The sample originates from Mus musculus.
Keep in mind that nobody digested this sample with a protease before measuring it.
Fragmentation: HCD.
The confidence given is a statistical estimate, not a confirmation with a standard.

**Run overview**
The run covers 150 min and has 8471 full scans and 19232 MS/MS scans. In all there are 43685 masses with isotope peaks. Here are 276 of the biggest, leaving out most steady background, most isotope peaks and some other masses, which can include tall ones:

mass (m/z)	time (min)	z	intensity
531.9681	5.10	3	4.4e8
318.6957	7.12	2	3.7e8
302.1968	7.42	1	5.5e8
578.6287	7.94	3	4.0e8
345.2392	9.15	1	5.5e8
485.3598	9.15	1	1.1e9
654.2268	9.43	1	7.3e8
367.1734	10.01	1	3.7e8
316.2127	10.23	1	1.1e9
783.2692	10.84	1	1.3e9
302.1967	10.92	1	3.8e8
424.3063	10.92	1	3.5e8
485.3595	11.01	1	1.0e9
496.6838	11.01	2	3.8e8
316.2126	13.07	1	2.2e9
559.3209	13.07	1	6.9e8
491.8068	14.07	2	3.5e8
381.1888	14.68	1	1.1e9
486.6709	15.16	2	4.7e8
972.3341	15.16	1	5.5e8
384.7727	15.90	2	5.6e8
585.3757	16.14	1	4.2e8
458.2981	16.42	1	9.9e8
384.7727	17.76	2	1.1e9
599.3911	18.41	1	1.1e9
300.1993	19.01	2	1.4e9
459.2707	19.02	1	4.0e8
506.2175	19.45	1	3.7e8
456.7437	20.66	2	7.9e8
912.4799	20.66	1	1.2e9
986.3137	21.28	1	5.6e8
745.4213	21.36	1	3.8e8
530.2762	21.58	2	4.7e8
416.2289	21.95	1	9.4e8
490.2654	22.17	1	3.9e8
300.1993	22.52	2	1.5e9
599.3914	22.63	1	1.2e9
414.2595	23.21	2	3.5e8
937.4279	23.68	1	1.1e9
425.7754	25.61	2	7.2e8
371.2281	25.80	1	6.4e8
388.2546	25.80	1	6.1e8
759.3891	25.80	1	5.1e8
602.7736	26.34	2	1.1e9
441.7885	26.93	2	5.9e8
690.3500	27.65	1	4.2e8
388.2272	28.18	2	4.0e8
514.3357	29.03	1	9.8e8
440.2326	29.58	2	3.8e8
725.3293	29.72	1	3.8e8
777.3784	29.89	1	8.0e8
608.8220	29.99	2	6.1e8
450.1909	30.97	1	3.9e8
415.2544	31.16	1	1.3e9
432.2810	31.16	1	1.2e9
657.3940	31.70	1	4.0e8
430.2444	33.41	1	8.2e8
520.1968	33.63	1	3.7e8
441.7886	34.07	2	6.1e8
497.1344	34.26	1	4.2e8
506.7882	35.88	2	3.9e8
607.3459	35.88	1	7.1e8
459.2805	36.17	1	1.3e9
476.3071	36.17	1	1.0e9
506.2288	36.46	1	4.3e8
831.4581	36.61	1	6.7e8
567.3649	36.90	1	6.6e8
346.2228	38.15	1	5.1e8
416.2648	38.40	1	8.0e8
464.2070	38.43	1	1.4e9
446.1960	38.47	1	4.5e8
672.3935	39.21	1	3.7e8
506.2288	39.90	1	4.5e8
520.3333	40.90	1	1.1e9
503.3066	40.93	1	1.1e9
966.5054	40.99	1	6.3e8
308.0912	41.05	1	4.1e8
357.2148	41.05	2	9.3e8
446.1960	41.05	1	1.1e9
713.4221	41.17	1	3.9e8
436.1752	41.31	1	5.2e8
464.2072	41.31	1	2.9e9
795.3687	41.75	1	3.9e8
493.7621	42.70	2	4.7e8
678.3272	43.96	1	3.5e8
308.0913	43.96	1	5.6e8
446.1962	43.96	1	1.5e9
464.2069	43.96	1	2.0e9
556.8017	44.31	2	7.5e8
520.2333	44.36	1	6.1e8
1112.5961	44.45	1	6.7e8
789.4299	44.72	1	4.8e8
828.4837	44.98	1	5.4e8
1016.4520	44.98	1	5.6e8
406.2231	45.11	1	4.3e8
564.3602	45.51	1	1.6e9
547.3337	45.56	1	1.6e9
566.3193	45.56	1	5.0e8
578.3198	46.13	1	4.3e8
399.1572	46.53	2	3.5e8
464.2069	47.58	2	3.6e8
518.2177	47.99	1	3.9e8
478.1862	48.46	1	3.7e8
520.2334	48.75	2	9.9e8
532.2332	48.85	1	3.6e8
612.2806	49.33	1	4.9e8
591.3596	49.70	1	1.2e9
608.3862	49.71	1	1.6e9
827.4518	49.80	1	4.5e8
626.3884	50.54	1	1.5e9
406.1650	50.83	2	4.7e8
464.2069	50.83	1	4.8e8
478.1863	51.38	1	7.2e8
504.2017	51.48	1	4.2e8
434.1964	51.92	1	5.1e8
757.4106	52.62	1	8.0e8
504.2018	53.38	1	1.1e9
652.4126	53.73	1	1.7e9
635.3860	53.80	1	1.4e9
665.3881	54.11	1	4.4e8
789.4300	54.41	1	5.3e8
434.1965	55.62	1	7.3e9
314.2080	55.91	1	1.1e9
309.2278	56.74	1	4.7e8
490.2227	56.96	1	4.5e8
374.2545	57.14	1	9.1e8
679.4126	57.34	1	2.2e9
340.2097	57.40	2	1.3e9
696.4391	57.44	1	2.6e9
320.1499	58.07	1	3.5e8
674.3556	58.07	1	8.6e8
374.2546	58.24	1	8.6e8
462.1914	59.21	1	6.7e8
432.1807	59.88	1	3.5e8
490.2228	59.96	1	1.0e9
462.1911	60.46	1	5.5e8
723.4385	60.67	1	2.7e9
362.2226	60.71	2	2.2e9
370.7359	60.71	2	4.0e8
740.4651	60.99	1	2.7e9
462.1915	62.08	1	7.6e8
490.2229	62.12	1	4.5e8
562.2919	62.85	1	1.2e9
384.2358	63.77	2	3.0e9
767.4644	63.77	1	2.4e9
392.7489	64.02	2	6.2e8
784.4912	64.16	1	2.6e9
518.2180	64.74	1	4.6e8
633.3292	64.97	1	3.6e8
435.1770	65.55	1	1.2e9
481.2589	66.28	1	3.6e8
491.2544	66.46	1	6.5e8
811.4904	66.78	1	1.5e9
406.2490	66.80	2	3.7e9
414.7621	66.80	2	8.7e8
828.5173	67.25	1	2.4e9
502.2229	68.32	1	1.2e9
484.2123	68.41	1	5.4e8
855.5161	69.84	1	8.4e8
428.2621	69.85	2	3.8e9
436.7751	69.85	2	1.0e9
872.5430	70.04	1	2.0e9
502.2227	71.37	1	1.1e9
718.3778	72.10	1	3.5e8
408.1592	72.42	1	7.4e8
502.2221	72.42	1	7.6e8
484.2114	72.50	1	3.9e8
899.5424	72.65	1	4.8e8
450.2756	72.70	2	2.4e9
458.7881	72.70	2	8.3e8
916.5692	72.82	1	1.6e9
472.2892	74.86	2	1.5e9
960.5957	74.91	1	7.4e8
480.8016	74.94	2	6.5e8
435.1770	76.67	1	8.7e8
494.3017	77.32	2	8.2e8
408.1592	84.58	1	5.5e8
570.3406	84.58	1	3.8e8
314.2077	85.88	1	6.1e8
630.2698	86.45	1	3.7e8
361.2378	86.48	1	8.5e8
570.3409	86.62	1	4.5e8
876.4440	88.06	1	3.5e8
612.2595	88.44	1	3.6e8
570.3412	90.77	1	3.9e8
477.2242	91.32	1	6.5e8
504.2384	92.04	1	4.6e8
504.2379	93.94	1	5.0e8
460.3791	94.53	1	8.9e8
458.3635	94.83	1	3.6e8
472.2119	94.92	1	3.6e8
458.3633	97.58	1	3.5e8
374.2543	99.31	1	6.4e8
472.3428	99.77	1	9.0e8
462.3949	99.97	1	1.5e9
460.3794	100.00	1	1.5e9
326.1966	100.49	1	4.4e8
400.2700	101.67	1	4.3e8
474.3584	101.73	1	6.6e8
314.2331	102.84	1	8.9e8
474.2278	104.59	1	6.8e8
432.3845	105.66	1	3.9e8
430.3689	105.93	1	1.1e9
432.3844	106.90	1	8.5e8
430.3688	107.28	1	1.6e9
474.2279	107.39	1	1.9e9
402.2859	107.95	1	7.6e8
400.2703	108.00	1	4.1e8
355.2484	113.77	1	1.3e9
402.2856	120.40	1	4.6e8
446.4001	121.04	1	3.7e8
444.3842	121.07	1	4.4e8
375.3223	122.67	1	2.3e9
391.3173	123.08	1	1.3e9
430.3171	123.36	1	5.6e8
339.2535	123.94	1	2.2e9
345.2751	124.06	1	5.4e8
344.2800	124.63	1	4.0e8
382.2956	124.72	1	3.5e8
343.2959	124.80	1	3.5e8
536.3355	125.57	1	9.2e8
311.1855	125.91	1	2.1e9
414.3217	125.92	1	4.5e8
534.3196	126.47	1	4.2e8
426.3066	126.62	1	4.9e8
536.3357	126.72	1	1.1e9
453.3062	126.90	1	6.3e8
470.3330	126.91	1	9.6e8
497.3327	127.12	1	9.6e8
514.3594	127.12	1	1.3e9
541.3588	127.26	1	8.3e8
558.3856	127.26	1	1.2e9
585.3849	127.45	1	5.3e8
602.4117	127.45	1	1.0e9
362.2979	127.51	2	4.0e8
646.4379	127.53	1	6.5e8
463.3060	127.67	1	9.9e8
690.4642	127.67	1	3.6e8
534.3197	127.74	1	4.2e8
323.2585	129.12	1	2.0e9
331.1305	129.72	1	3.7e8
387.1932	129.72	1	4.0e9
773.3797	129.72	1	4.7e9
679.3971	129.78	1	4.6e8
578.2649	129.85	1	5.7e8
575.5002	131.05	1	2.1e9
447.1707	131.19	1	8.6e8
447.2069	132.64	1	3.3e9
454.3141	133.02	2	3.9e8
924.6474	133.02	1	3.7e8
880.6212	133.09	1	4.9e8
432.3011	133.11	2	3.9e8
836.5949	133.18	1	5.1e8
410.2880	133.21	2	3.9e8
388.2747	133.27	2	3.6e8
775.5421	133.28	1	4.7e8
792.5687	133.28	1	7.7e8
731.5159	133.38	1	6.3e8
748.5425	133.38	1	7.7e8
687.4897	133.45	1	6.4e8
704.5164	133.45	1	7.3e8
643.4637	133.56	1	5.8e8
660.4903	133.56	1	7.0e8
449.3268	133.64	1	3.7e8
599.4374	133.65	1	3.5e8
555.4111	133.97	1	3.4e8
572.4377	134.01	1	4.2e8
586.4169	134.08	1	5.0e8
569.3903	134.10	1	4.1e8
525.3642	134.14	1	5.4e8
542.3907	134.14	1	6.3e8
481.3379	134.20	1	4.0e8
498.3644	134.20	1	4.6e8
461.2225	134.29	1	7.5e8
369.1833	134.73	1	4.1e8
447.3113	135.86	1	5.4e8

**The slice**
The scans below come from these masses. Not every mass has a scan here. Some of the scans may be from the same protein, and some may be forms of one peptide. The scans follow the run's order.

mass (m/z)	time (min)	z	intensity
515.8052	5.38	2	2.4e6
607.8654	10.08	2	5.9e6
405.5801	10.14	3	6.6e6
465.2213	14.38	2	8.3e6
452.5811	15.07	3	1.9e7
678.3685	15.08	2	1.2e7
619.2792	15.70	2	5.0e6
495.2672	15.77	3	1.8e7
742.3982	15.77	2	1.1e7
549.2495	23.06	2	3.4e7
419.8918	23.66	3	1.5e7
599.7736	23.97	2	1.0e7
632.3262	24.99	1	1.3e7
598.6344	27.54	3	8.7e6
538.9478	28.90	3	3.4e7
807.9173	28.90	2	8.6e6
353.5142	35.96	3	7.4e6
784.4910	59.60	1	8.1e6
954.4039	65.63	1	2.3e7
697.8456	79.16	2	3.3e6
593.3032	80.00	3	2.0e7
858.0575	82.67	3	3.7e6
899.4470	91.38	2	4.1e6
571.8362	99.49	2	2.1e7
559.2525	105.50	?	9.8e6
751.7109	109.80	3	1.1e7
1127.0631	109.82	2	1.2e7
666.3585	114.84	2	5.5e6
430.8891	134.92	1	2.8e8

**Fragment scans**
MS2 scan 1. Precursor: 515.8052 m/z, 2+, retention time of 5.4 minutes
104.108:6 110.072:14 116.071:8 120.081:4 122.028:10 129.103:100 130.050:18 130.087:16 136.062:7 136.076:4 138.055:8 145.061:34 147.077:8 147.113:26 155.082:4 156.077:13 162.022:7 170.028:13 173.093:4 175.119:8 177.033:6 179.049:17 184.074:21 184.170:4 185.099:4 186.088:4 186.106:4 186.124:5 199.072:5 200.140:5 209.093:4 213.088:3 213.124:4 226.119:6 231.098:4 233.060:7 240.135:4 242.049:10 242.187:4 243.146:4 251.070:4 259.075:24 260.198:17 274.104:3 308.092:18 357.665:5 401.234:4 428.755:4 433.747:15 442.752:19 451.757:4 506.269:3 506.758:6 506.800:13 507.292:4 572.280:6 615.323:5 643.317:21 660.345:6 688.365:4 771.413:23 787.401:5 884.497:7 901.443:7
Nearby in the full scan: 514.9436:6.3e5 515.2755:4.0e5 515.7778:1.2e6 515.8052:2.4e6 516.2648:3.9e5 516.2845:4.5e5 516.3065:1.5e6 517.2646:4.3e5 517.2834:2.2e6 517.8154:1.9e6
Annotation: 147.113 -> y1 | 260.198 -> y2 | 572.280 -> b6 | 643.317 -> b7 | 771.413 -> b8 | 884.497 -> b9 | 442.752 -> b9++ | 129.103 -> y1-H2O | 130.087 -> y1-NH3 | 242.187 -> y2-H2O | 433.747 -> b9-H2O++ | 615.323 -> a7 | 506.800 -> precursor-H2O++ | 507.292 -> precursor-NH3++ | 274.104 -> SGE internal
Possible sequences:
* RSGEAAAKLK [0.90]
From: Cordon-bleu protein-like 1 (Cobll1, Q3UMF0)

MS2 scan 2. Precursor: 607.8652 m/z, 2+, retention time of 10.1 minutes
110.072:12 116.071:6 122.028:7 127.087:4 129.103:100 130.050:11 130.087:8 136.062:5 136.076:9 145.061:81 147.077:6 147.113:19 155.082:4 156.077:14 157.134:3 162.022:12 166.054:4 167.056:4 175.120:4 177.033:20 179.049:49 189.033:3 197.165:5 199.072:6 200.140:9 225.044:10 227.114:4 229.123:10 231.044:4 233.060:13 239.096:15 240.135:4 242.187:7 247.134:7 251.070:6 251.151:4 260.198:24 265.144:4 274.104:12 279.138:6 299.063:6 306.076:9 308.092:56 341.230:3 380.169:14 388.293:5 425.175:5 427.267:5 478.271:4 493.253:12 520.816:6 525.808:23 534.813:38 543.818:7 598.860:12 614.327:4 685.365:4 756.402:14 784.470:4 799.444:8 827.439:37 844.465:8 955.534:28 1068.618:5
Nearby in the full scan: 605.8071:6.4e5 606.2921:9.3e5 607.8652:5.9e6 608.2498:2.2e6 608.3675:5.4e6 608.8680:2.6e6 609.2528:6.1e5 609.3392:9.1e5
Compared with scan 1, this peptide measures about 184.12 Da heavier. The peaks in common include that scan's y1 and y2. Shifted by that mass, divided by the ion's charge: that scan's b6 to 756.402 (b8 here), b7 to 827.439 (b9 here), b8 to 955.534 (b10 here), b9 to 1068.618 (b11 here), b9++ to 534.813 (b11++ here).
Annotation: 147.113 -> y1 | 260.198 -> y2 | 388.293 -> y3 | 341.230 -> b3 | 614.327 -> b6 | 685.365 -> b7 | 756.402 -> b8 | 827.439 -> b9 | 955.534 -> b10 | 478.271 -> b10++ | 1068.618 -> b11 | 534.813 -> b11++ | 129.103 -> y1-H2O | 130.087 -> y1-NH3 | 242.187 -> y2-H2O | 525.808 -> b11-H2O++ | 157.134 -> a2 | 799.444 -> a9 | 598.860 -> precursor-H2O++ | 274.104 -> SGE internal
Possible sequences:
* AIRSGEAAAKLK [0.99]
From: Cordon-bleu protein-like 1 (Cobll1, Q3UMF0)

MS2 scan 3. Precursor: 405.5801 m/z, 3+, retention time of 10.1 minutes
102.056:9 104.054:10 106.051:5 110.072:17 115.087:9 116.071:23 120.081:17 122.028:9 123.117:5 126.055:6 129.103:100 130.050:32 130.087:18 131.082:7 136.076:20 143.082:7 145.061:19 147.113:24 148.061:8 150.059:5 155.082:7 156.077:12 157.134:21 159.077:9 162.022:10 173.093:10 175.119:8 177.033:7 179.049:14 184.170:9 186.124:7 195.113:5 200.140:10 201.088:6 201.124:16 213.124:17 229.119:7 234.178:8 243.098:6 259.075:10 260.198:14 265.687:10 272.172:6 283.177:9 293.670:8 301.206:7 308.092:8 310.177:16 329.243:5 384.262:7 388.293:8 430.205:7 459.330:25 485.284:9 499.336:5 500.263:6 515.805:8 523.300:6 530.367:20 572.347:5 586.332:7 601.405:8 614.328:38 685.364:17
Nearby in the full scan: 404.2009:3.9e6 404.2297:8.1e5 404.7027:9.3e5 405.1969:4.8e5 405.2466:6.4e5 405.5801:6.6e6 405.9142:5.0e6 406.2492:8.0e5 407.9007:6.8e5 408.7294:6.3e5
Same neutral mass as scan 2, at another charge and at about the same time. The peaks in common include scan 2's b6, b7, y1, y2 and y3.
Annotation: 147.113 -> y1 | 260.198 -> y2 | 388.293 -> y3 | 459.330 -> y4 | 530.367 -> y5 | 265.687 -> y5++ | 601.405 -> y6 | 301.206 -> y6++ | 515.805 -> y10++ | 572.347 -> y11++ | 485.284 -> b5 | 614.328 -> b6 | 685.364 -> b7 | 129.103 -> y1-H2O | 130.087 -> y1-NH3 | 157.134 -> a2 | 586.332 -> a6 | 384.262 -> AAKL internal | 430.205 -> RSGE internal | 102.056 -> E immonium
Possible sequences:
* AIRSGEAAAKLK [0.99]
From: Cordon-bleu protein-like 1 (Cobll1, Q3UMF0)

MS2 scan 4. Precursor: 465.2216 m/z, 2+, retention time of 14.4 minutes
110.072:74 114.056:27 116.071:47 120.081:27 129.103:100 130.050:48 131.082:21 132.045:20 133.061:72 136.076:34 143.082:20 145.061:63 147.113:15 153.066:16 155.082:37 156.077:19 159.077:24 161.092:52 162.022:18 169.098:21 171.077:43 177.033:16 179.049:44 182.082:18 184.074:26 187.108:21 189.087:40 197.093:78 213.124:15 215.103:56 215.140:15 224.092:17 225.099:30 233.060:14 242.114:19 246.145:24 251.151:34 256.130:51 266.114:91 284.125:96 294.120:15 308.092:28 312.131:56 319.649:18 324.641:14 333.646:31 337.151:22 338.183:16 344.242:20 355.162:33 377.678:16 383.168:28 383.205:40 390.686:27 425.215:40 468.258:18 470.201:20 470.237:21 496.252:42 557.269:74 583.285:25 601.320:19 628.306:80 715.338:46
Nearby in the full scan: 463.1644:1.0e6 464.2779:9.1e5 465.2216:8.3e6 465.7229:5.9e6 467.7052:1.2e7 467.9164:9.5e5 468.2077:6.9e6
Annotation: 133.061 -> y1 | 246.145 -> y2 | 383.205 -> y3 | 470.237 -> y4 | 557.269 -> y5 | 628.306 -> y6 | 715.338 -> y7 | 114.056 -> b1 | 215.103 -> b2 | 197.093 -> b2-H2O | 284.125 -> b3-H2O | 355.162 -> b4-H2O | 333.646 -> b7-H2O++ | 187.108 -> a2 | 294.120 -> SSH-H2O internal | 312.131 -> SSH internal | 338.183 -> SHL internal | 383.168 -> ASSH internal | 425.215 -> SSHL internal | 110.072 -> H immonium
Possible sequences:
* (+42.01)-ATSASSHLN [0.99]
From: Glutamine synthetase (Glul, P15105)

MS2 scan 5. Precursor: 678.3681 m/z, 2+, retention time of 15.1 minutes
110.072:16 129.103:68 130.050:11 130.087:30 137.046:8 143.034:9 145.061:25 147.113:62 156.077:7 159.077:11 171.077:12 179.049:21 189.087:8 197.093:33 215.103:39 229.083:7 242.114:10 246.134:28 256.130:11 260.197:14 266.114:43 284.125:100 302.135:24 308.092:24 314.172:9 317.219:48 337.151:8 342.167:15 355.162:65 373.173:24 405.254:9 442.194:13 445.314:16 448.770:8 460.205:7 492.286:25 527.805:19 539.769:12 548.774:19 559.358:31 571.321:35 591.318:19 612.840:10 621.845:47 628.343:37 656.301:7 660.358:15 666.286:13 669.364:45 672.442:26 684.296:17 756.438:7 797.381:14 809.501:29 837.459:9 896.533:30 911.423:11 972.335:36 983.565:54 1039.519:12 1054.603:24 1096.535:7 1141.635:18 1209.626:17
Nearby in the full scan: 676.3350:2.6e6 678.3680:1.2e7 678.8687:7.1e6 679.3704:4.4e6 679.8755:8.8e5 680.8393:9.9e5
Compared with scan 4, this peptide measures about 426.29 Da heavier. The peaks in common include that scan's b2. Shifted by that mass: scan 4's y1 to 559.358 (y5 here), y2 to 672.442 (y6 here), y3 to 809.501 (y7 here), y4 to 896.533 (y8 here), y5 to 983.565 (y9 here).
Annotation: 147.113 -> y1 | 260.197 -> y2 | 317.219 -> y3 | 445.314 -> y4 | 559.358 -> y5 | 672.442 -> y6 | 809.501 -> y7 | 405.254 -> y7++ | 896.533 -> y8 | 448.770 -> y8++ | 983.565 -> y9 | 492.286 -> y9++ | 1054.603 -> y10 | 527.805 -> y10++ | 1141.635 -> y11 | 571.321 -> y11++ | 621.845 -> y12++ | 215.103 -> b2 | 302.135 -> b3 | 373.173 -> b4 | 460.205 -> b5 | 684.296 -> b7 | 797.381 -> b8 | 911.423 -> b9 | 1039.519 -> b10 | 1096.535 -> b11 | 548.774 -> b11++ | 1209.626 -> b12 | 129.103 -> y1-H2O | 130.087 -> y1-NH3 | 612.840 -> y12-H2O++ | 197.093 -> b2-H2O | 284.125 -> b3-H2O | 355.162 -> b4-H2O | 442.194 -> b5-H2O | 666.286 -> b7-H2O | 539.769 -> b11-H2O++ | 656.301 -> a7 | 669.364 -> precursor-H2O++ | 159.077 -> SA internal | 171.077 -> TS-H2O internal | 189.087 -> TS internal | 110.072 -> H immonium
Possible sequences:
* (+42.01)-ATSASSHLNKGIK [0.99]
From: Glutamine synthetase (Glul, P15105)

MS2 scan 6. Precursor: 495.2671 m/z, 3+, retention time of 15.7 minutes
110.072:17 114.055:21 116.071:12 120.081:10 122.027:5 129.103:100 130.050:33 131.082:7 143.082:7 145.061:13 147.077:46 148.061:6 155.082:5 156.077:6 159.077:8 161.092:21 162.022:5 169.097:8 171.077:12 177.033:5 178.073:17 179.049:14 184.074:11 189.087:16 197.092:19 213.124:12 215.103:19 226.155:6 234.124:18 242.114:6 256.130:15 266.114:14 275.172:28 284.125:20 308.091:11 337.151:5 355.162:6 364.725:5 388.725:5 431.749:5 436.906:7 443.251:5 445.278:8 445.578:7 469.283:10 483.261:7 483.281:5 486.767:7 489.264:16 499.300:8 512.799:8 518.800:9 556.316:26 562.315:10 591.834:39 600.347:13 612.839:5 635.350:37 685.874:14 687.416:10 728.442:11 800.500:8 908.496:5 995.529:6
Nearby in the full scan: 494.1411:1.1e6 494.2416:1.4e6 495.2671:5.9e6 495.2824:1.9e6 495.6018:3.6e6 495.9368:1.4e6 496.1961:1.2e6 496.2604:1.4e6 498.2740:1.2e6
Compared with scan 5, this peptide measures about 128.06 Da heavier. Recurring here: scan 5's b2. Shifted by that mass, divided by the ion's charge: scan 5's y1 to 275.172 (y2 here), y3 to 445.278 (y4 here), y5 to 687.416 (y6 here), y6 to 800.500 (y7 here), y7++ to 469.283 (y8++ here).
Annotation: 147.077 -> y1 | 275.172 -> y2 | 445.278 -> y4 | 687.416 -> y6 | 800.500 -> y7 | 469.283 -> y8++ | 512.799 -> y9++ | 556.316 -> y10++ | 591.834 -> y11++ | 635.350 -> y12++ | 685.874 -> y13++ | 114.055 -> b1 | 215.103 -> b2 | 130.050 -> y1-NH3 | 197.092 -> b2-H2O | 284.125 -> b3-H2O | 355.162 -> b4-H2O | 489.264 -> precursor-H2O+++ | 131.082 -> SA-CO internal | 159.077 -> SA internal | 161.092 -> TS-CO internal | 171.077 -> TS-H2O internal | 189.087 -> TS internal | 110.072 -> H immonium
Possible sequences:
* (+42.01)-ATSASSHLNKGIKQ [0.99]
From: Glutamine synthetase (Glul, P15105)

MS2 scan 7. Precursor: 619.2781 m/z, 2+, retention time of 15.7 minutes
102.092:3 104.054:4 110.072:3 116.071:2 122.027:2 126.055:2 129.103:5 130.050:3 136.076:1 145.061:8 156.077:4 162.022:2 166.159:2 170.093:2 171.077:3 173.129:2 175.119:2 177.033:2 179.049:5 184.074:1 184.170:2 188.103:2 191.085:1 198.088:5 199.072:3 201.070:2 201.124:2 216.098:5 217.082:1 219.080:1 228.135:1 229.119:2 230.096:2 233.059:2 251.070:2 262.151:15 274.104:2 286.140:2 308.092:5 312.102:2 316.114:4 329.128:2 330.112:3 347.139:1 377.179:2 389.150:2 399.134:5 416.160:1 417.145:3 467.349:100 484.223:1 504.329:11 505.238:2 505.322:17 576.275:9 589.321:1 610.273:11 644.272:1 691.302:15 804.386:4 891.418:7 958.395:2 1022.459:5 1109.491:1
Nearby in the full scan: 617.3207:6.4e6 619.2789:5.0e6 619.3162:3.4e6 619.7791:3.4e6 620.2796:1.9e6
Annotation: 175.119 -> y1 | 262.151 -> y2 | 377.179 -> y3 | 505.238 -> y4 | 576.275 -> y5 | 691.302 -> y6 | 804.386 -> y7 | 891.418 -> y8 | 1022.459 -> y9 | 1109.491 -> y10 | 216.098 -> b2 | 347.139 -> b3 | 198.088 -> b2-H2O | 199.072 -> b2-NH3 | 329.128 -> b3-H2O | 330.112 -> b3-NH3 | 416.160 -> b4-H2O | 417.145 -> b4-NH3 | 644.272 -> b6-H2O | 958.395 -> b9-H2O | 188.103 -> a2 | 610.273 -> precursor-H2O++ | 104.054 -> M immonium
Possible sequences:
* QSMSIDAQDSR [0.99]
From: Cordon-bleu protein-like 1 (Cobll1, Q3UMF0)

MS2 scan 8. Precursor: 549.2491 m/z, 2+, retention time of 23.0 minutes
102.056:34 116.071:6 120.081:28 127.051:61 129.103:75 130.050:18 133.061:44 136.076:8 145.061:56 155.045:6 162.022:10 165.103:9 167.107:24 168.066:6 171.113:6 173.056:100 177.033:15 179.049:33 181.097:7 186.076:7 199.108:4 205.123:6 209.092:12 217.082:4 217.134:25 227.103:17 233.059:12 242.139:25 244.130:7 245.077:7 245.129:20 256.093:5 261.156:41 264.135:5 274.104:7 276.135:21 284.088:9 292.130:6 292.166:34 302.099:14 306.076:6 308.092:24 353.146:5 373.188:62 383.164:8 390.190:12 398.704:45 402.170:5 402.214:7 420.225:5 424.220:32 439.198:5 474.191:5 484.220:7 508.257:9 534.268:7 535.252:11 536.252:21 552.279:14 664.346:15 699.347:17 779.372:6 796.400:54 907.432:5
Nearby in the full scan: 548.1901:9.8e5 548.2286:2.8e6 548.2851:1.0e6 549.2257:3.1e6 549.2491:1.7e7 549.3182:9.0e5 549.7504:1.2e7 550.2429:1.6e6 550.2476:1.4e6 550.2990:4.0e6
Annotation: 133.061 -> y1 | 261.156 -> y2 | 424.220 -> y3 | 552.279 -> y4 | 699.347 -> y5 | 796.400 -> y6 | 398.704 -> y6++ | 173.056 -> b2 | 302.099 -> b3 | 244.130 -> y2-NH3 | 534.268 -> y4-H2O | 535.252 -> y4-NH3 | 779.372 -> y6-NH3 | 390.190 -> y6-NH3++ | 907.432 -> y7-H2O | 155.045 -> b2-H2O | 284.088 -> b3-H2O | 145.061 -> a2 | 274.104 -> a3 | 199.108 -> EP-CO internal | 209.092 -> EP-H2O internal | 217.082 -> DE-CO internal | 217.134 -> PF-CO internal | 227.103 -> EP internal | 245.077 -> DE internal | 245.129 -> PF internal | 264.135 -> QY-CO internal | 276.135 -> FQ internal | 292.130 -> QY internal | 292.166 -> YK internal | 373.188 -> PFQ internal | 420.225 -> QYK internal | 439.198 -> FQY internal | 536.252 -> PFQY internal | 664.346 -> PFQYK internal | 102.056 -> E immonium | 120.081 -> F immonium | 136.076 -> Y immonium
Possible sequences:
* GDEPFQYKN [0.99]
From: Glutamine synthetase (Glul, P15105)

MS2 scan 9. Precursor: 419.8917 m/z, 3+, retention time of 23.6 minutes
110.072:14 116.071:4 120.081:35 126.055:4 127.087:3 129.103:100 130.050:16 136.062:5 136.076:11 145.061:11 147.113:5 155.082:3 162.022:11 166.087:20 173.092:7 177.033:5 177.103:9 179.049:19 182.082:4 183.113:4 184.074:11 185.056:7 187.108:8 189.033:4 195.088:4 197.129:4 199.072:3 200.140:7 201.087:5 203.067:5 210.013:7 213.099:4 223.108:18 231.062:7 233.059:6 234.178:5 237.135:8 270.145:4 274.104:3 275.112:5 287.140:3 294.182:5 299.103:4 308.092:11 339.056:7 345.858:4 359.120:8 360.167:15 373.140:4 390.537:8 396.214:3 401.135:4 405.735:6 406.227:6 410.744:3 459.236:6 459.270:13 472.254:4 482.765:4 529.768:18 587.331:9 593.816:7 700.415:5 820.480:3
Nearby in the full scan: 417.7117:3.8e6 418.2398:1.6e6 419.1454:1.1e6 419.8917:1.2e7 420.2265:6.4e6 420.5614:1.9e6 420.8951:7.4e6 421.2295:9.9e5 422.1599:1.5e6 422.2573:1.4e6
Annotation: 166.087 -> y1 | 223.108 -> y2 | 360.167 -> y3 | 459.236 -> y4 | 587.331 -> y5 | 700.415 -> y6 | 472.254 -> y8++ | 529.768 -> y9++ | 593.816 -> y10++ | 396.214 -> y10+++ | 200.140 -> b2 | 406.227 -> y7-NH3++ | 183.113 -> b2-NH3 | 359.120 -> DDQ internal | 110.072 -> H immonium | 120.081 -> F immonium
Possible sequences:
* AKDDQLKVHGF [0.99]
From: Eukaryotic translation initiation factor 1 (Eif1, P48024)

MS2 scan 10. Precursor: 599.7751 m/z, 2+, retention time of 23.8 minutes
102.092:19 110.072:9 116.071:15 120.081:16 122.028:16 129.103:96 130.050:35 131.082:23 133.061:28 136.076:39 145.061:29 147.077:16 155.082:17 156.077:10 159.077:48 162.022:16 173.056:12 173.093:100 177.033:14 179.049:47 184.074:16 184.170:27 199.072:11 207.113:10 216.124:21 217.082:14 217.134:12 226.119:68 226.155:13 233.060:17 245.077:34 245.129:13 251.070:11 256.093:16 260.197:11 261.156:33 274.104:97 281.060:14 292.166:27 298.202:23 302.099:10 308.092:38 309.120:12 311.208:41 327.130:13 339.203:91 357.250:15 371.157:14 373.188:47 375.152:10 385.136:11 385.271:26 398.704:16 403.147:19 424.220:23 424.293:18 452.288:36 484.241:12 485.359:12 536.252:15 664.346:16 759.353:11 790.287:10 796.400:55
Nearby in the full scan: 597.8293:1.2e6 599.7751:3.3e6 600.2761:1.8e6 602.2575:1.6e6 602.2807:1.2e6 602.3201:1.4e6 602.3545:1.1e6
Relative to scan 8, the neutral mass is about 101.05 Da heavier. The peaks in common include that scan's y1, y2, y3, y6 and y6++. Moved by the same mass: scan 8's b2 to 274.104 (b3 here), b3 to 403.147 (b4 here).
Annotation: 133.061 -> y1 | 261.156 -> y2 | 424.220 -> y3 | 796.400 -> y6 | 398.704 -> y6++ | 159.077 -> b2 | 274.104 -> b3 | 403.147 -> b4 | 256.093 -> b3-H2O | 385.136 -> b4-H2O | 131.082 -> a2 | 375.152 -> a4 | 302.099 -> GDE internal | 373.188 -> PFQ internal | 536.252 -> PFQY internal | 664.346 -> PFQYK internal | 120.081 -> F immonium | 136.076 -> Y immonium
Possible sequences:
* TGDEPFQYKN [0.99]
From: Glutamine synthetase (Glul, P15105)

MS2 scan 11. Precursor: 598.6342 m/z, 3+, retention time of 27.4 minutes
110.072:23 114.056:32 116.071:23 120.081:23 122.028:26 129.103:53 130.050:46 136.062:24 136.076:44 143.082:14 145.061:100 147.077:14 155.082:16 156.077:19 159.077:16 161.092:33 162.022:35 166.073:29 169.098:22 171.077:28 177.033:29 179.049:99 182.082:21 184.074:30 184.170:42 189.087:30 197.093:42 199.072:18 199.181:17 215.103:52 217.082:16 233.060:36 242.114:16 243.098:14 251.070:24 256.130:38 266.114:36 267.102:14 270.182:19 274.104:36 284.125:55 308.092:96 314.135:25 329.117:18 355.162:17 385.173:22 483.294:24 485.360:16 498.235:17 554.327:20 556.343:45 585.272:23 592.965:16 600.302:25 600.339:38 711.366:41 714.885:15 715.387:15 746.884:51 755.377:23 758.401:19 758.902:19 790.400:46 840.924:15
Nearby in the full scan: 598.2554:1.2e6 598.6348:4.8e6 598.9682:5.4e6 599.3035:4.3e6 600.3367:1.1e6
Against scan 6, this peptide measures about 310.10 Da heavier. Shared peaks include that scan's b1 and b2. Shifted by that mass, divided by the ion's charge: that scan's y2 to 585.272 (y4 here), y4 to 755.377 (y6 here), y10++ to 711.366 (y12++ here), y11++ to 746.884 (y13++ here), y12++ to 790.400 (y14++ here).
Annotation: 182.082 -> y1 | 329.117 -> y2 | 585.272 -> y4 | 755.377 -> y6 | 711.366 -> y12++ | 746.884 -> y13++ | 790.400 -> y14++ | 840.924 -> y15++ | 114.056 -> b1 | 215.103 -> b2 | 714.885 -> y13-CH4SO++ | 758.401 -> y14-CH4SO++ | 197.093 -> b2-H2O | 284.125 -> b3-H2O | 355.162 -> b4-H2O | 592.965 -> precursor-NH3+++ | 110.072 -> H immonium | 136.076 -> Y immonium | 715.387 -> y13-CH4SO++ iso1 | 758.902 -> y14-CH4SO++ iso1
Possible sequences:
* (+42.01)-ATSASSHLNKGIKQM(+15.99)Y [0.99]
From: Glutamine synthetase (Glul, P15105)

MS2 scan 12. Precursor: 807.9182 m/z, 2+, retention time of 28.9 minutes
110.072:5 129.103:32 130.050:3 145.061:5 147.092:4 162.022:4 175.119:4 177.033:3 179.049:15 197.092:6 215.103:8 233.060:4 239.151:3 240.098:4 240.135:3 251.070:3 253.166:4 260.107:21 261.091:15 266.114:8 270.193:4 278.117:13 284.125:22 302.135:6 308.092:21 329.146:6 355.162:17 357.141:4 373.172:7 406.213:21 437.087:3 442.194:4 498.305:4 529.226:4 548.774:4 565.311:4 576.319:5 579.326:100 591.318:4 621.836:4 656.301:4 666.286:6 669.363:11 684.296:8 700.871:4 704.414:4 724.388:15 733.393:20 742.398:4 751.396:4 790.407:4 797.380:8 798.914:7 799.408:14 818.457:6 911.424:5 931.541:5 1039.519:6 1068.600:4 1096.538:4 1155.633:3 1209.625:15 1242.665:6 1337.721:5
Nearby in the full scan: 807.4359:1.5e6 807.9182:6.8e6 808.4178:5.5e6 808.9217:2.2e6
Compared with scan 6, this peptide measures about 131.04 Da heavier. Recurring here: that scan's b2. Moved by the same mass: scan 6's y1 to 278.117 (y2 here), y2 to 406.213 (y3 here), y4 to 576.319 (y5 here), y6 to 818.457 (y7 here), y7 to 931.541 (y8 here).
Annotation: 278.117 -> y2 | 406.213 -> y3 | 576.319 -> y5 | 704.414 -> y6 | 818.457 -> y7 | 931.541 -> y8 | 1068.600 -> y9 | 1155.633 -> y10 | 1242.665 -> y11 | 621.836 -> y11++ | 700.871 -> y13++ | 751.396 -> y14++ | 215.103 -> b2 | 302.135 -> b3 | 373.172 -> b4 | 684.296 -> b7 | 797.380 -> b8 | 911.424 -> b9 | 1039.519 -> b10 | 1096.538 -> b11 | 548.774 -> b11++ | 1209.625 -> b12 | 1337.721 -> b13 | 669.363 -> b13++ | 733.393 -> b14++ | 260.107 -> y2-H2O | 261.091 -> y2-NH3 | 197.092 -> b2-H2O | 284.125 -> b3-H2O | 355.162 -> b4-H2O | 442.194 -> b5-H2O | 529.226 -> b6-H2O | 666.286 -> b7-H2O | 724.388 -> b14-H2O++ | 656.301 -> a7 | 798.914 -> precursor-H2O++ | 799.408 -> precursor-NH3++ | 110.072 -> H immonium
Possible sequences:
* (+42.01)-ATSASSHLNKGIKQM [0.99]
From: Glutamine synthetase (Glul, P15105)

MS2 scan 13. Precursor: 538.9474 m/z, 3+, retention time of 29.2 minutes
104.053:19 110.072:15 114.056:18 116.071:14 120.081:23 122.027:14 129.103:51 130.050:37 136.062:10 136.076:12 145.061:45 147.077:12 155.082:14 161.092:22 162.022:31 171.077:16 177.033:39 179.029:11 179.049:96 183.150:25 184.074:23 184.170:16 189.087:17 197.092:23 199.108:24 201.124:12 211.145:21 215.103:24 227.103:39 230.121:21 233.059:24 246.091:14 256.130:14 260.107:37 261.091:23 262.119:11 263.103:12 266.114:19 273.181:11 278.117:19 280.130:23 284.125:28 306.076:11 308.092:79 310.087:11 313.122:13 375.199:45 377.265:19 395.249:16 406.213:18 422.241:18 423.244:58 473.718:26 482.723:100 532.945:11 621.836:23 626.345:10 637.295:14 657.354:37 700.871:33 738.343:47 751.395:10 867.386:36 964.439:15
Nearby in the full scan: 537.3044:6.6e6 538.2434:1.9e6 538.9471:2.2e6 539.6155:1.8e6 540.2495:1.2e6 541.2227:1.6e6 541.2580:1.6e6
The same neutral mass as scan 12, at another charge and at about the same time. Recurring here: scan 12's b2, y2, y3, y11++, y13++ and y14++.
Annotation: 278.117 -> y2 | 406.213 -> y3 | 621.836 -> y11++ | 657.354 -> y12++ | 700.871 -> y13++ | 751.395 -> y14++ | 114.056 -> b1 | 215.103 -> b2 | 260.107 -> y2-H2O | 261.091 -> y2-NH3 | 197.092 -> b2-H2O | 284.125 -> b3-H2O | 532.945 -> precursor-H2O+++ | 104.053 -> M immonium | 110.072 -> H immonium
Possible sequences:
* (+42.01)-ATSASSHLNKGIKQM [0.90]
From: Glutamine synthetase (Glul, P15105)

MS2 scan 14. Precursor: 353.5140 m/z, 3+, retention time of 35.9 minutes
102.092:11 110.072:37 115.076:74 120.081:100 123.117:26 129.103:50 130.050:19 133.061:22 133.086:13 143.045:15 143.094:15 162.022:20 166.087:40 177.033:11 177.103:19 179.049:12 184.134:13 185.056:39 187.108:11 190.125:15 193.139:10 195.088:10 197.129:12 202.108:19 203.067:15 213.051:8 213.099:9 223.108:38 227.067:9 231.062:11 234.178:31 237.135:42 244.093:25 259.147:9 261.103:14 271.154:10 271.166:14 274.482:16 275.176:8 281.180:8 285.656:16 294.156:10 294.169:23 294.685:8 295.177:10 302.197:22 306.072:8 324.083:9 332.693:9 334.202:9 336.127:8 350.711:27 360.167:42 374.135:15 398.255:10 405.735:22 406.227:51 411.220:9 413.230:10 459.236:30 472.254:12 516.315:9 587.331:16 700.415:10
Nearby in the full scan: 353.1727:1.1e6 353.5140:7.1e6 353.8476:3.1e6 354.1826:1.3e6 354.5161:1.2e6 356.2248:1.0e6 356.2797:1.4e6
Compared with scan 9, the neutral mass is about 199.13 Da lighter. The peaks in common include scan 9's y1, y2, y3, y4, y5, y6 and y8++.
Annotation: 166.087 -> y1 | 223.108 -> y2 | 360.167 -> y3 | 459.236 -> y4 | 587.331 -> y5 | 294.169 -> y5++ | 700.415 -> y6 | 350.711 -> y6++ | 472.254 -> y8++ | 231.062 -> b2 | 285.656 -> y5-NH3++ | 406.227 -> y7-NH3++ | 213.051 -> b2-H2O | 203.067 -> a2 | 294.156 -> VHG internal | 110.072 -> H immonium | 120.081 -> F immonium
Possible sequences:
* DDQLKVHGF [0.99]
From: Eukaryotic translation initiation factor 1 (Eif1, P48024)

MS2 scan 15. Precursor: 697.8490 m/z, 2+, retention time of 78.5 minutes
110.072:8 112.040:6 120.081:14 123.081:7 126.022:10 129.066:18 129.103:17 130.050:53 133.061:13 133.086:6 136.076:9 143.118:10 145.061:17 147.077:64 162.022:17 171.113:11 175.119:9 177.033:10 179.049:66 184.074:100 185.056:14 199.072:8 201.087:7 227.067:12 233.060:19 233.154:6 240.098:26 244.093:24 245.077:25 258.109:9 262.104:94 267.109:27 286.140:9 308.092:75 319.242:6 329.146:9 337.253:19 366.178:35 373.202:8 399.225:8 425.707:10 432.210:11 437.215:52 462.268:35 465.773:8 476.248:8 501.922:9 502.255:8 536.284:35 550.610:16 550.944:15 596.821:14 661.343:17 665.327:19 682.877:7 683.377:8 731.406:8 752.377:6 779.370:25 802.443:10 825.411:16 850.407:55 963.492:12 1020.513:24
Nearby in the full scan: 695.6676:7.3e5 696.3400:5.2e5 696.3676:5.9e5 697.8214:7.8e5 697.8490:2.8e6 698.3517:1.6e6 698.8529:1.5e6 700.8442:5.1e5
Annotation: 147.077 -> y1 | 262.104 -> y2 | 432.210 -> y4 | 130.050 -> b1 | 267.109 -> b2 | 366.178 -> b3 | 437.215 -> b4 | 536.284 -> b5 | 665.327 -> b6 | 779.370 -> b7 | 850.407 -> b8 | 425.707 -> b8++ | 963.492 -> b9 | 1020.513 -> b10 | 129.066 -> y1-H2O | 244.093 -> y2-H2O | 245.077 -> y2-NH3 | 143.118 -> VA-CO internal | 171.113 -> VA internal | 286.140 -> GLD internal | 399.225 -> VAVE internal | 110.072 -> H immonium
Possible sequences:
* (+42.01)-SHVAVENALGLDQ [0.99]
From: ATP-dependent RNA helicase DDX3X (Ddx3x, Q62167)

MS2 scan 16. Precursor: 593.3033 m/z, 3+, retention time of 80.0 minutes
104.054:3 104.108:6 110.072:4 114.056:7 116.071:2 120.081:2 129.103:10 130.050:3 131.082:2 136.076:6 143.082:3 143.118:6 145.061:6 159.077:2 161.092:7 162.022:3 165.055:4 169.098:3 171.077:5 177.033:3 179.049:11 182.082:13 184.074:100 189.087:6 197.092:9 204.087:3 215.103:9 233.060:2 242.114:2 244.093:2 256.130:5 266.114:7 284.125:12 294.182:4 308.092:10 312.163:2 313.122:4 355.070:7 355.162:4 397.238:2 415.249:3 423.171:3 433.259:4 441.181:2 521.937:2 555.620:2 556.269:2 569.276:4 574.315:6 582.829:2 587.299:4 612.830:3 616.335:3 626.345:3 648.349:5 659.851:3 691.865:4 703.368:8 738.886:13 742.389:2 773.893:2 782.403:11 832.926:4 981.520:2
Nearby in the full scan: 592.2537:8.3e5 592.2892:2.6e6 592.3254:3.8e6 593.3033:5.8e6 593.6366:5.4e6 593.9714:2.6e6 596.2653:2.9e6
Against scan 11, the neutral mass is about 15.99 Da lighter. Shared peaks include that scan's b1, b2 and y1. Shifted by that mass, divided by the ion's charge: that scan's y2 to 313.122, y4 to 569.276, y12++ to 703.368, y13++ to 738.886, y14++ to 782.403.
Annotation: 182.082 -> y1 | 313.122 -> y2 | 441.181 -> y3 | 569.276 -> y4 | 981.520 -> y8 | 616.335 -> y10++ | 659.851 -> y11++ | 703.368 -> y12++ | 738.886 -> y13++ | 782.403 -> y14++ | 521.937 -> y14+++ | 832.926 -> y15++ | 555.620 -> y15+++ | 114.056 -> b1 | 215.103 -> b2 | 423.171 -> y3-H2O | 773.893 -> y14-NH3++ | 197.092 -> b2-H2O | 284.125 -> b3-H2O | 355.162 -> b4-H2O | 587.299 -> precursor-H2O+++ | 104.054 -> M immonium | 110.072 -> H immonium | 136.076 -> Y immonium
Possible sequences:
* (+42.01)-ATSASSHLNKGIKQMY [0.99]
From: Glutamine synthetase (Glul, P15105)

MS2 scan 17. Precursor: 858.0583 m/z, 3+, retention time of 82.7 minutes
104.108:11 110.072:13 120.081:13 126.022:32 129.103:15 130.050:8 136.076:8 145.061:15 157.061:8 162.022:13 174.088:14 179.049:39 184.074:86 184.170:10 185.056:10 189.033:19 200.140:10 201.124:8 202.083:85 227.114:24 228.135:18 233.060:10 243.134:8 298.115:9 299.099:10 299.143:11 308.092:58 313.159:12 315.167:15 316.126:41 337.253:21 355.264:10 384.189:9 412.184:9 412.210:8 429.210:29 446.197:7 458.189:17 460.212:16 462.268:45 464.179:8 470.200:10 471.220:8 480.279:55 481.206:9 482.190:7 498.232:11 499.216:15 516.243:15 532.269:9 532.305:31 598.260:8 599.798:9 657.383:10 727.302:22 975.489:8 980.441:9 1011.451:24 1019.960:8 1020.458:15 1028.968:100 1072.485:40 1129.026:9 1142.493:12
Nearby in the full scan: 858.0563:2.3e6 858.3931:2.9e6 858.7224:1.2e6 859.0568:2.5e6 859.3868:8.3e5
Annotation: 227.114 -> y2 | 470.200 -> y4 | 598.260 -> y5 | 727.302 -> y6 | 1011.451 -> y9 | 1142.493 -> y10 | 980.441 -> y18++ | 1028.968 -> y19++ | 1072.485 -> y20++ | 1129.026 -> y21++ | 202.083 -> b2 | 316.126 -> b3 | 429.210 -> b4 | 516.243 -> b5 | 1019.960 -> y19-H2O++ | 1020.458 -> y19-NH3++ | 184.074 -> b2-H2O | 185.056 -> b2-NH3 | 298.115 -> b3-H2O | 299.099 -> b3-NH3 | 412.184 -> b4-NH3 | 498.232 -> b5-H2O | 499.216 -> b5-NH3 | 174.088 -> a2 | 200.140 -> NL-CO internal | 201.124 -> LS internal | 228.135 -> NL internal | 243.134 -> IE internal | 315.167 -> SNL internal | 458.189 -> PGTSD internal | 110.072 -> H immonium
Possible sequences:
* NSNLSPGTSDTKDLMGNIEQNEHA [0.90]
From: Macrophage mannose receptor 1 (Mrc1, Q61830)

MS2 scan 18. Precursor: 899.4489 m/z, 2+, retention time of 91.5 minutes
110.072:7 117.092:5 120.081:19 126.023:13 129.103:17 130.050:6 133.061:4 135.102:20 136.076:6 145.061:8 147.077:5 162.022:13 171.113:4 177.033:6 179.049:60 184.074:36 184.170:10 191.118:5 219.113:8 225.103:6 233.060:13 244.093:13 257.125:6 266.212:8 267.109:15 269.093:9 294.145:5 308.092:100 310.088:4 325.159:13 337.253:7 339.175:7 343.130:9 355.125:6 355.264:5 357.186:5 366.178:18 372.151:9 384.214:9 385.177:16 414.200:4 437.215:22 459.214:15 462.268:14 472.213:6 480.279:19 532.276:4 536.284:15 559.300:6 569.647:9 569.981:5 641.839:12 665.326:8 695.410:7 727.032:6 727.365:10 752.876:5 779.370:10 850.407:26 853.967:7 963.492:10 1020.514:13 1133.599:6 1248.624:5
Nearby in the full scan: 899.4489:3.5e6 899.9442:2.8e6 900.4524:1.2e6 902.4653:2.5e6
Relative to scan 15, this peptide measures about 403.20 Da heavier. Shared peaks include scan 15's b3, b4, b5, b6, b7, b8, b9 and b10.
Annotation: 147.077 -> y2 | 294.145 -> y3 | 130.050 -> b1 | 267.109 -> b2 | 366.178 -> b3 | 437.215 -> b4 | 536.284 -> b5 | 665.326 -> b6 | 779.370 -> b7 | 850.407 -> b8 | 963.492 -> b9 | 1020.514 -> b10 | 1133.599 -> b11 | 1248.624 -> b12 | 752.876 -> b14++ | 372.151 -> DQQ internal | 414.200 -> AVEN internal | 110.072 -> H immonium | 120.081 -> F immonium
Possible sequences:
* (+42.01)-SHVAVENALGLDQQFAG [0.90]
From: ATP-dependent RNA helicase DDX3X (Ddx3x, Q62167)

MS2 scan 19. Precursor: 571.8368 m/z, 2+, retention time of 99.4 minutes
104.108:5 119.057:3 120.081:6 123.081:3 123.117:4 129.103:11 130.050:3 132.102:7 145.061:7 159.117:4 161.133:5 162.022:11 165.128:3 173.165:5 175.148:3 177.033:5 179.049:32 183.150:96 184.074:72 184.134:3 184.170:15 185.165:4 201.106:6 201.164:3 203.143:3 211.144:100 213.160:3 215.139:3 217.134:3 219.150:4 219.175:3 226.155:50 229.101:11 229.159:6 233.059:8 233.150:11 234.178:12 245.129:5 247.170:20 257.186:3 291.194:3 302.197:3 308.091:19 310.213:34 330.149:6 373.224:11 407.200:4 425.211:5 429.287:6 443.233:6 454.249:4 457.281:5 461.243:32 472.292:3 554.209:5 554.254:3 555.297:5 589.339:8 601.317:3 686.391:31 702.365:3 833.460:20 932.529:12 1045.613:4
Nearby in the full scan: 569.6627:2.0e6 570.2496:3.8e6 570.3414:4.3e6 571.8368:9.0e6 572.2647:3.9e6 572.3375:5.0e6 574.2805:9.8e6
Annotation: 132.102 -> y1 | 233.150 -> y2 | 461.243 -> y4 | 589.339 -> y5 | 686.391 -> y6 | 833.460 -> y7 | 932.529 -> y8 | 1045.613 -> y9 | 211.144 -> b2 | 310.213 -> b3 | 457.281 -> b4 | 215.139 -> y2-H2O | 443.233 -> y4-H2O | 183.150 -> a2 | 429.287 -> a4 | 185.165 -> LV-CO internal | 201.106 -> PM-CO internal | 213.160 -> LV internal | 217.134 -> FP-CO internal | 226.155 -> PK internal | 229.101 -> PM internal | 245.129 -> FP internal | 330.149 -> PMT internal | 373.224 -> FPK internal | 454.249 -> PKPM internal | 472.292 -> VFPK internal | 555.297 -> PKPMT internal | 120.081 -> F immonium
Possible sequences:
* PLVFPKPMTL [0.99]
From: Cordon-bleu protein-like 1 (Cobll1, Q3UMF0)

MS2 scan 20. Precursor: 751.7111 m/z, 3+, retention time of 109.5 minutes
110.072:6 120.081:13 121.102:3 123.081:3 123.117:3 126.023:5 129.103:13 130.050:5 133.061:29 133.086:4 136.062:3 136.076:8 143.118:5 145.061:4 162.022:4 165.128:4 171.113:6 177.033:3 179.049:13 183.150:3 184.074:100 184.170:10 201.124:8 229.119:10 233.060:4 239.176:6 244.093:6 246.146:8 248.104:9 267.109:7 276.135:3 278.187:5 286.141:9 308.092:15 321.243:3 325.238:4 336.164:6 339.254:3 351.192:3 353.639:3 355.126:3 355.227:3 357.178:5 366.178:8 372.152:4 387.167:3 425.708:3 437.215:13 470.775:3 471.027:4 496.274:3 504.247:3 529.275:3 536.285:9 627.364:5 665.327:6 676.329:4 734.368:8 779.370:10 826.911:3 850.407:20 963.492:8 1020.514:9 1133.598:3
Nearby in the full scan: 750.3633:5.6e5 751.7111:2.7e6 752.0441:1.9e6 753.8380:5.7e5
Against scan 18, the neutral mass is about 455.23 Da heavier. Recurring here: that scan's b4, b5, b6, b7, b8, b9, b10 and b11.
Annotation: 133.061 -> y1 | 246.146 -> y2 | 130.050 -> b1 | 267.109 -> b2 | 366.178 -> b3 | 437.215 -> b4 | 536.285 -> b5 | 665.327 -> b6 | 779.370 -> b7 | 850.407 -> b8 | 425.708 -> b8++ | 963.492 -> b9 | 1020.514 -> b10 | 1133.598 -> b11 | 229.119 -> y2-NH3 | 276.135 -> FAG internal | 286.141 -> GLD internal | 357.178 -> LDQ internal | 372.152 -> DQQ internal | 110.072 -> H immonium | 120.081 -> F immonium
Possible sequences:
* (+42.01)-SHVAVENALGLDQQFAGLDLN [0.99]
From: ATP-dependent RNA helicase DDX3X (Ddx3x, Q62167)

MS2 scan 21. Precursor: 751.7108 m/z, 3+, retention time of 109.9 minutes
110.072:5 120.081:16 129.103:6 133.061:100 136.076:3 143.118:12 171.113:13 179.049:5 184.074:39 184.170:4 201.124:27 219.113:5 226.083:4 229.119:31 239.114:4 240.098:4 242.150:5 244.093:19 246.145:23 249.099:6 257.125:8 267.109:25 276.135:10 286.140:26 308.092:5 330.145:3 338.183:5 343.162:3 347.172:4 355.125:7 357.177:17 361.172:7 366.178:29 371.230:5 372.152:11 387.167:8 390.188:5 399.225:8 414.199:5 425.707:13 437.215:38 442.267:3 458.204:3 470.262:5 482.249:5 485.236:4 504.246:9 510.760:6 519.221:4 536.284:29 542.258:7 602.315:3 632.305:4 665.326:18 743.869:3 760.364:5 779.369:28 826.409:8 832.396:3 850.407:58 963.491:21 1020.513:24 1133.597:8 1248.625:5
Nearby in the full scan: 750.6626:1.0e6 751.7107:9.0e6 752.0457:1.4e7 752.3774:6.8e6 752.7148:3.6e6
Same precursor as scan 20 and at about the same time. The peaks in common include scan 20's b7, b8, b8++, b9, b10, b11, y1 and y2.
Annotation: 133.061 -> y1 | 246.145 -> y2 | 361.172 -> y3 | 602.315 -> y6 | 267.109 -> b2 | 366.178 -> b3 | 437.215 -> b4 | 219.113 -> b4++ | 536.284 -> b5 | 665.326 -> b6 | 779.369 -> b7 | 390.188 -> b7++ | 850.407 -> b8 | 425.707 -> b8++ | 963.491 -> b9 | 482.249 -> b9++ | 1020.513 -> b10 | 510.760 -> b10++ | 1133.597 -> b11 | 1248.625 -> b12 | 826.409 -> b15++ | 229.119 -> y2-NH3 | 343.162 -> y3-H2O | 249.099 -> b2-H2O | 832.396 -> b8-H2O | 743.869 -> b14-H2O++ | 239.114 -> a2 | 338.183 -> a3 | 143.118 -> VA-CO internal | 171.113 -> VA internal | 226.083 -> EN-H2O internal | 242.150 -> ALG internal | 244.093 -> EN internal | 257.125 -> QQ internal | 276.135 -> QF internal | 286.140 -> GLD internal | 347.172 -> QFA internal | 357.177 -> LDQ internal | 372.152 -> DQQ internal | 399.225 -> VAVE internal | 414.199 -> AVEN internal | 485.236 -> LDQQ internal | 519.221 -> DQQF internal | 110.072 -> H immonium | 120.081 -> F immonium
Possible sequences:
* (+42.01)-SHVAVENALGLDQQFAGLDLN [0.99]
From: ATP-dependent RNA helicase DDX3X (Ddx3x, Q62167)

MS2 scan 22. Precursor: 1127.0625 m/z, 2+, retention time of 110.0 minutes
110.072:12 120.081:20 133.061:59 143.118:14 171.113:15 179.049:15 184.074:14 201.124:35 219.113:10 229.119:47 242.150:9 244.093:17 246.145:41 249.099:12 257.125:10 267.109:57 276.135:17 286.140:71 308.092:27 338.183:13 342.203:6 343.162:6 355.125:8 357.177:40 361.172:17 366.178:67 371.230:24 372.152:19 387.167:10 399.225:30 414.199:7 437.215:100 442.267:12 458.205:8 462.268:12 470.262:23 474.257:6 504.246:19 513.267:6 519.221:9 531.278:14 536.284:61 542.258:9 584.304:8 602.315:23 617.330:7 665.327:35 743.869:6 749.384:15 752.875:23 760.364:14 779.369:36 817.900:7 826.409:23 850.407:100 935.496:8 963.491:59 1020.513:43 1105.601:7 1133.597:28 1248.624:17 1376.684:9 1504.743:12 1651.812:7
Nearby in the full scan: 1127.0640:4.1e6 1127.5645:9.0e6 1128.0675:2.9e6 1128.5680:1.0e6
The same neutral mass as scan 21, at another charge and at about the same time. Recurring here: scan 21's b10, b11, b12, b15++, y1, y2, y3 and y6.
Annotation: 133.061 -> y1 | 246.145 -> y2 | 361.172 -> y3 | 474.257 -> y4 | 531.278 -> y5 | 602.315 -> y6 | 749.384 -> y7 | 267.109 -> b2 | 366.178 -> b3 | 437.215 -> b4 | 536.284 -> b5 | 665.327 -> b6 | 779.369 -> b7 | 850.407 -> b8 | 963.491 -> b9 | 1020.513 -> b10 | 1133.597 -> b11 | 1248.624 -> b12 | 1376.684 -> b13 | 1504.743 -> b14 | 752.875 -> b14++ | 1651.812 -> b15 | 826.409 -> b15++ | 229.119 -> y2-NH3 | 343.162 -> y3-H2O | 513.267 -> y5-H2O | 584.304 -> y6-H2O | 249.099 -> b2-H2O | 743.869 -> b14-H2O++ | 817.900 -> b15-NH3++ | 338.183 -> a3 | 935.496 -> a9 | 1105.601 -> a11 | 143.118 -> VA-CO internal | 171.113 -> VA internal | 219.113 -> FA internal | 242.150 -> ALG internal | 244.093 -> EN internal | 257.125 -> QQ internal | 276.135 -> QF internal | 286.140 -> GLD internal | 342.203 -> LDL internal | 357.177 -> LDQ internal | 372.152 -> DQQ internal | 399.225 -> VAVE internal | 414.199 -> AVEN internal | 519.221 -> DQQF internal | 110.072 -> H immonium | 120.081 -> F immonium
Possible sequences:
* (+42.01)-SHVAVENALGLDQQFAGLDLN [0.99]
From: ATP-dependent RNA helicase DDX3X (Ddx3x, Q62167)

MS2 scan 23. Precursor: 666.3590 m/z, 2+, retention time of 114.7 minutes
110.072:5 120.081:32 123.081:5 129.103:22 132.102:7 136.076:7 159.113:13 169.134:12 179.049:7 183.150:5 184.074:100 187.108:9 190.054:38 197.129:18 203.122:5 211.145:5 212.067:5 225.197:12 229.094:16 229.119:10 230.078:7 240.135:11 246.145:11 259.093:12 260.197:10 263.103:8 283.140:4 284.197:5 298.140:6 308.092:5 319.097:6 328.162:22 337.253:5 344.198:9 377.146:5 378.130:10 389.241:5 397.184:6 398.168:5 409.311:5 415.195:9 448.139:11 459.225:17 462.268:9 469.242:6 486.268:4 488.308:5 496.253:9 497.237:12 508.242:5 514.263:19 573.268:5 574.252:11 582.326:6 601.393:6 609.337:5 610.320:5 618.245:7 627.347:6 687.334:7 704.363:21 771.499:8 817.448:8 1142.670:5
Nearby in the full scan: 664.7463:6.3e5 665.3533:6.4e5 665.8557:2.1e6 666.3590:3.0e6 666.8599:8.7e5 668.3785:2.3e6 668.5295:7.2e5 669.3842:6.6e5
Annotation: 132.102 -> y1 | 260.197 -> y2 | 389.241 -> y3 | 488.308 -> y4 | 601.393 -> y5 | 771.499 -> y7 | 1142.670 -> y10 | 190.054 -> b1 | 319.097 -> b2 | 448.139 -> b3 | 618.245 -> b5
Possible sequences:
* (+42.01)-M(+15.99)EEIGILVEKI [0.99]
From: 26S proteasome regulatory subunit 6B (Psmc4, P54775)

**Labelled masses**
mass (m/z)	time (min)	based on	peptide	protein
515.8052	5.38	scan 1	RSGEAAAKLK	Cobll1
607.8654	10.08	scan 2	AIRSGEAAAKLK	Cobll1
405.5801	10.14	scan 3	AIRSGEAAAKLK	Cobll1
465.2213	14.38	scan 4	(+42.01)-ATSASSHLN	Glul
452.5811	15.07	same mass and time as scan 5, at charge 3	(+42.01)-ATSASSHLNKGIK	Glul
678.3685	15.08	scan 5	(+42.01)-ATSASSHLNKGIK	Glul
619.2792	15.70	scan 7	QSMSIDAQDSR	Cobll1
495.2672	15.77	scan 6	(+42.01)-ATSASSHLNKGIKQ	Glul
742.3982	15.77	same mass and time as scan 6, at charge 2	(+42.01)-ATSASSHLNKGIKQ	Glul
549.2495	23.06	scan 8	GDEPFQYKN	Glul
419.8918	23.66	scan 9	AKDDQLKVHGF	Eif1
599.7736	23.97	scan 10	TGDEPFQYKN	Glul
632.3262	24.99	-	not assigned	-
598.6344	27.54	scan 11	(+42.01)-ATSASSHLNKGIKQM(+15.99)Y	Glul
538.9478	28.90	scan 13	(+42.01)-ATSASSHLNKGIKQM	Glul
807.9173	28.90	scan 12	(+42.01)-ATSASSHLNKGIKQM	Glul
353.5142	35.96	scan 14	DDQLKVHGF	Eif1
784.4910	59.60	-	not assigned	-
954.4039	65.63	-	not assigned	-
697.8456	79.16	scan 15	(+42.01)-SHVAVENALGLDQ	Ddx3x
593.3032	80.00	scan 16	(+42.01)-ATSASSHLNKGIKQMY	Glul
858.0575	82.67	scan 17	NSNLSPGTSDTKDLMGNIEQNEHA	Mrc1
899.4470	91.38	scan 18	(+42.01)-SHVAVENALGLDQQFAG	Ddx3x
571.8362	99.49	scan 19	PLVFPKPMTL	Cobll1
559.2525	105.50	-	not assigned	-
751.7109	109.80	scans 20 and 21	(+42.01)-SHVAVENALGLDQQFAGLDLN	Ddx3x
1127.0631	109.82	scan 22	(+42.01)-SHVAVENALGLDQQFAGLDLN	Ddx3x
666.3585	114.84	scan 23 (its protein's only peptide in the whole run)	(+42.01)-M(+15.99)EEIGILVEKI	Psmc4 (rests on one peptide)
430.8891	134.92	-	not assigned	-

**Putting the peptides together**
- Scans 1, 2, 3, 7 and 19: 4 peptides of Cordon-bleu protein-like 1 (Cobll1, Q3UMF0). These scans cover residues 1078-1087, 1233-1244 and 1263-1273 of its 1273 residues.
- Scans 4, 5, 6, 8, 10, 11, 12, 13 and 16: 7 peptides of Glutamine synthetase (Glul, P15105). These scans cover residues 2-17 and 364-373 of its 373 residues.
- Scans 9 and 14: 2 peptides of Eukaryotic translation initiation factor 1 (Eif1, P48024). These scans cover residues 103-113 of its 113 residues.
- Scans 15, 18, 20, 21 and 22: 3 peptides of ATP-dependent RNA helicase DDX3X (Ddx3x, Q62167). These scans cover residues 2-22 of its 662 residues.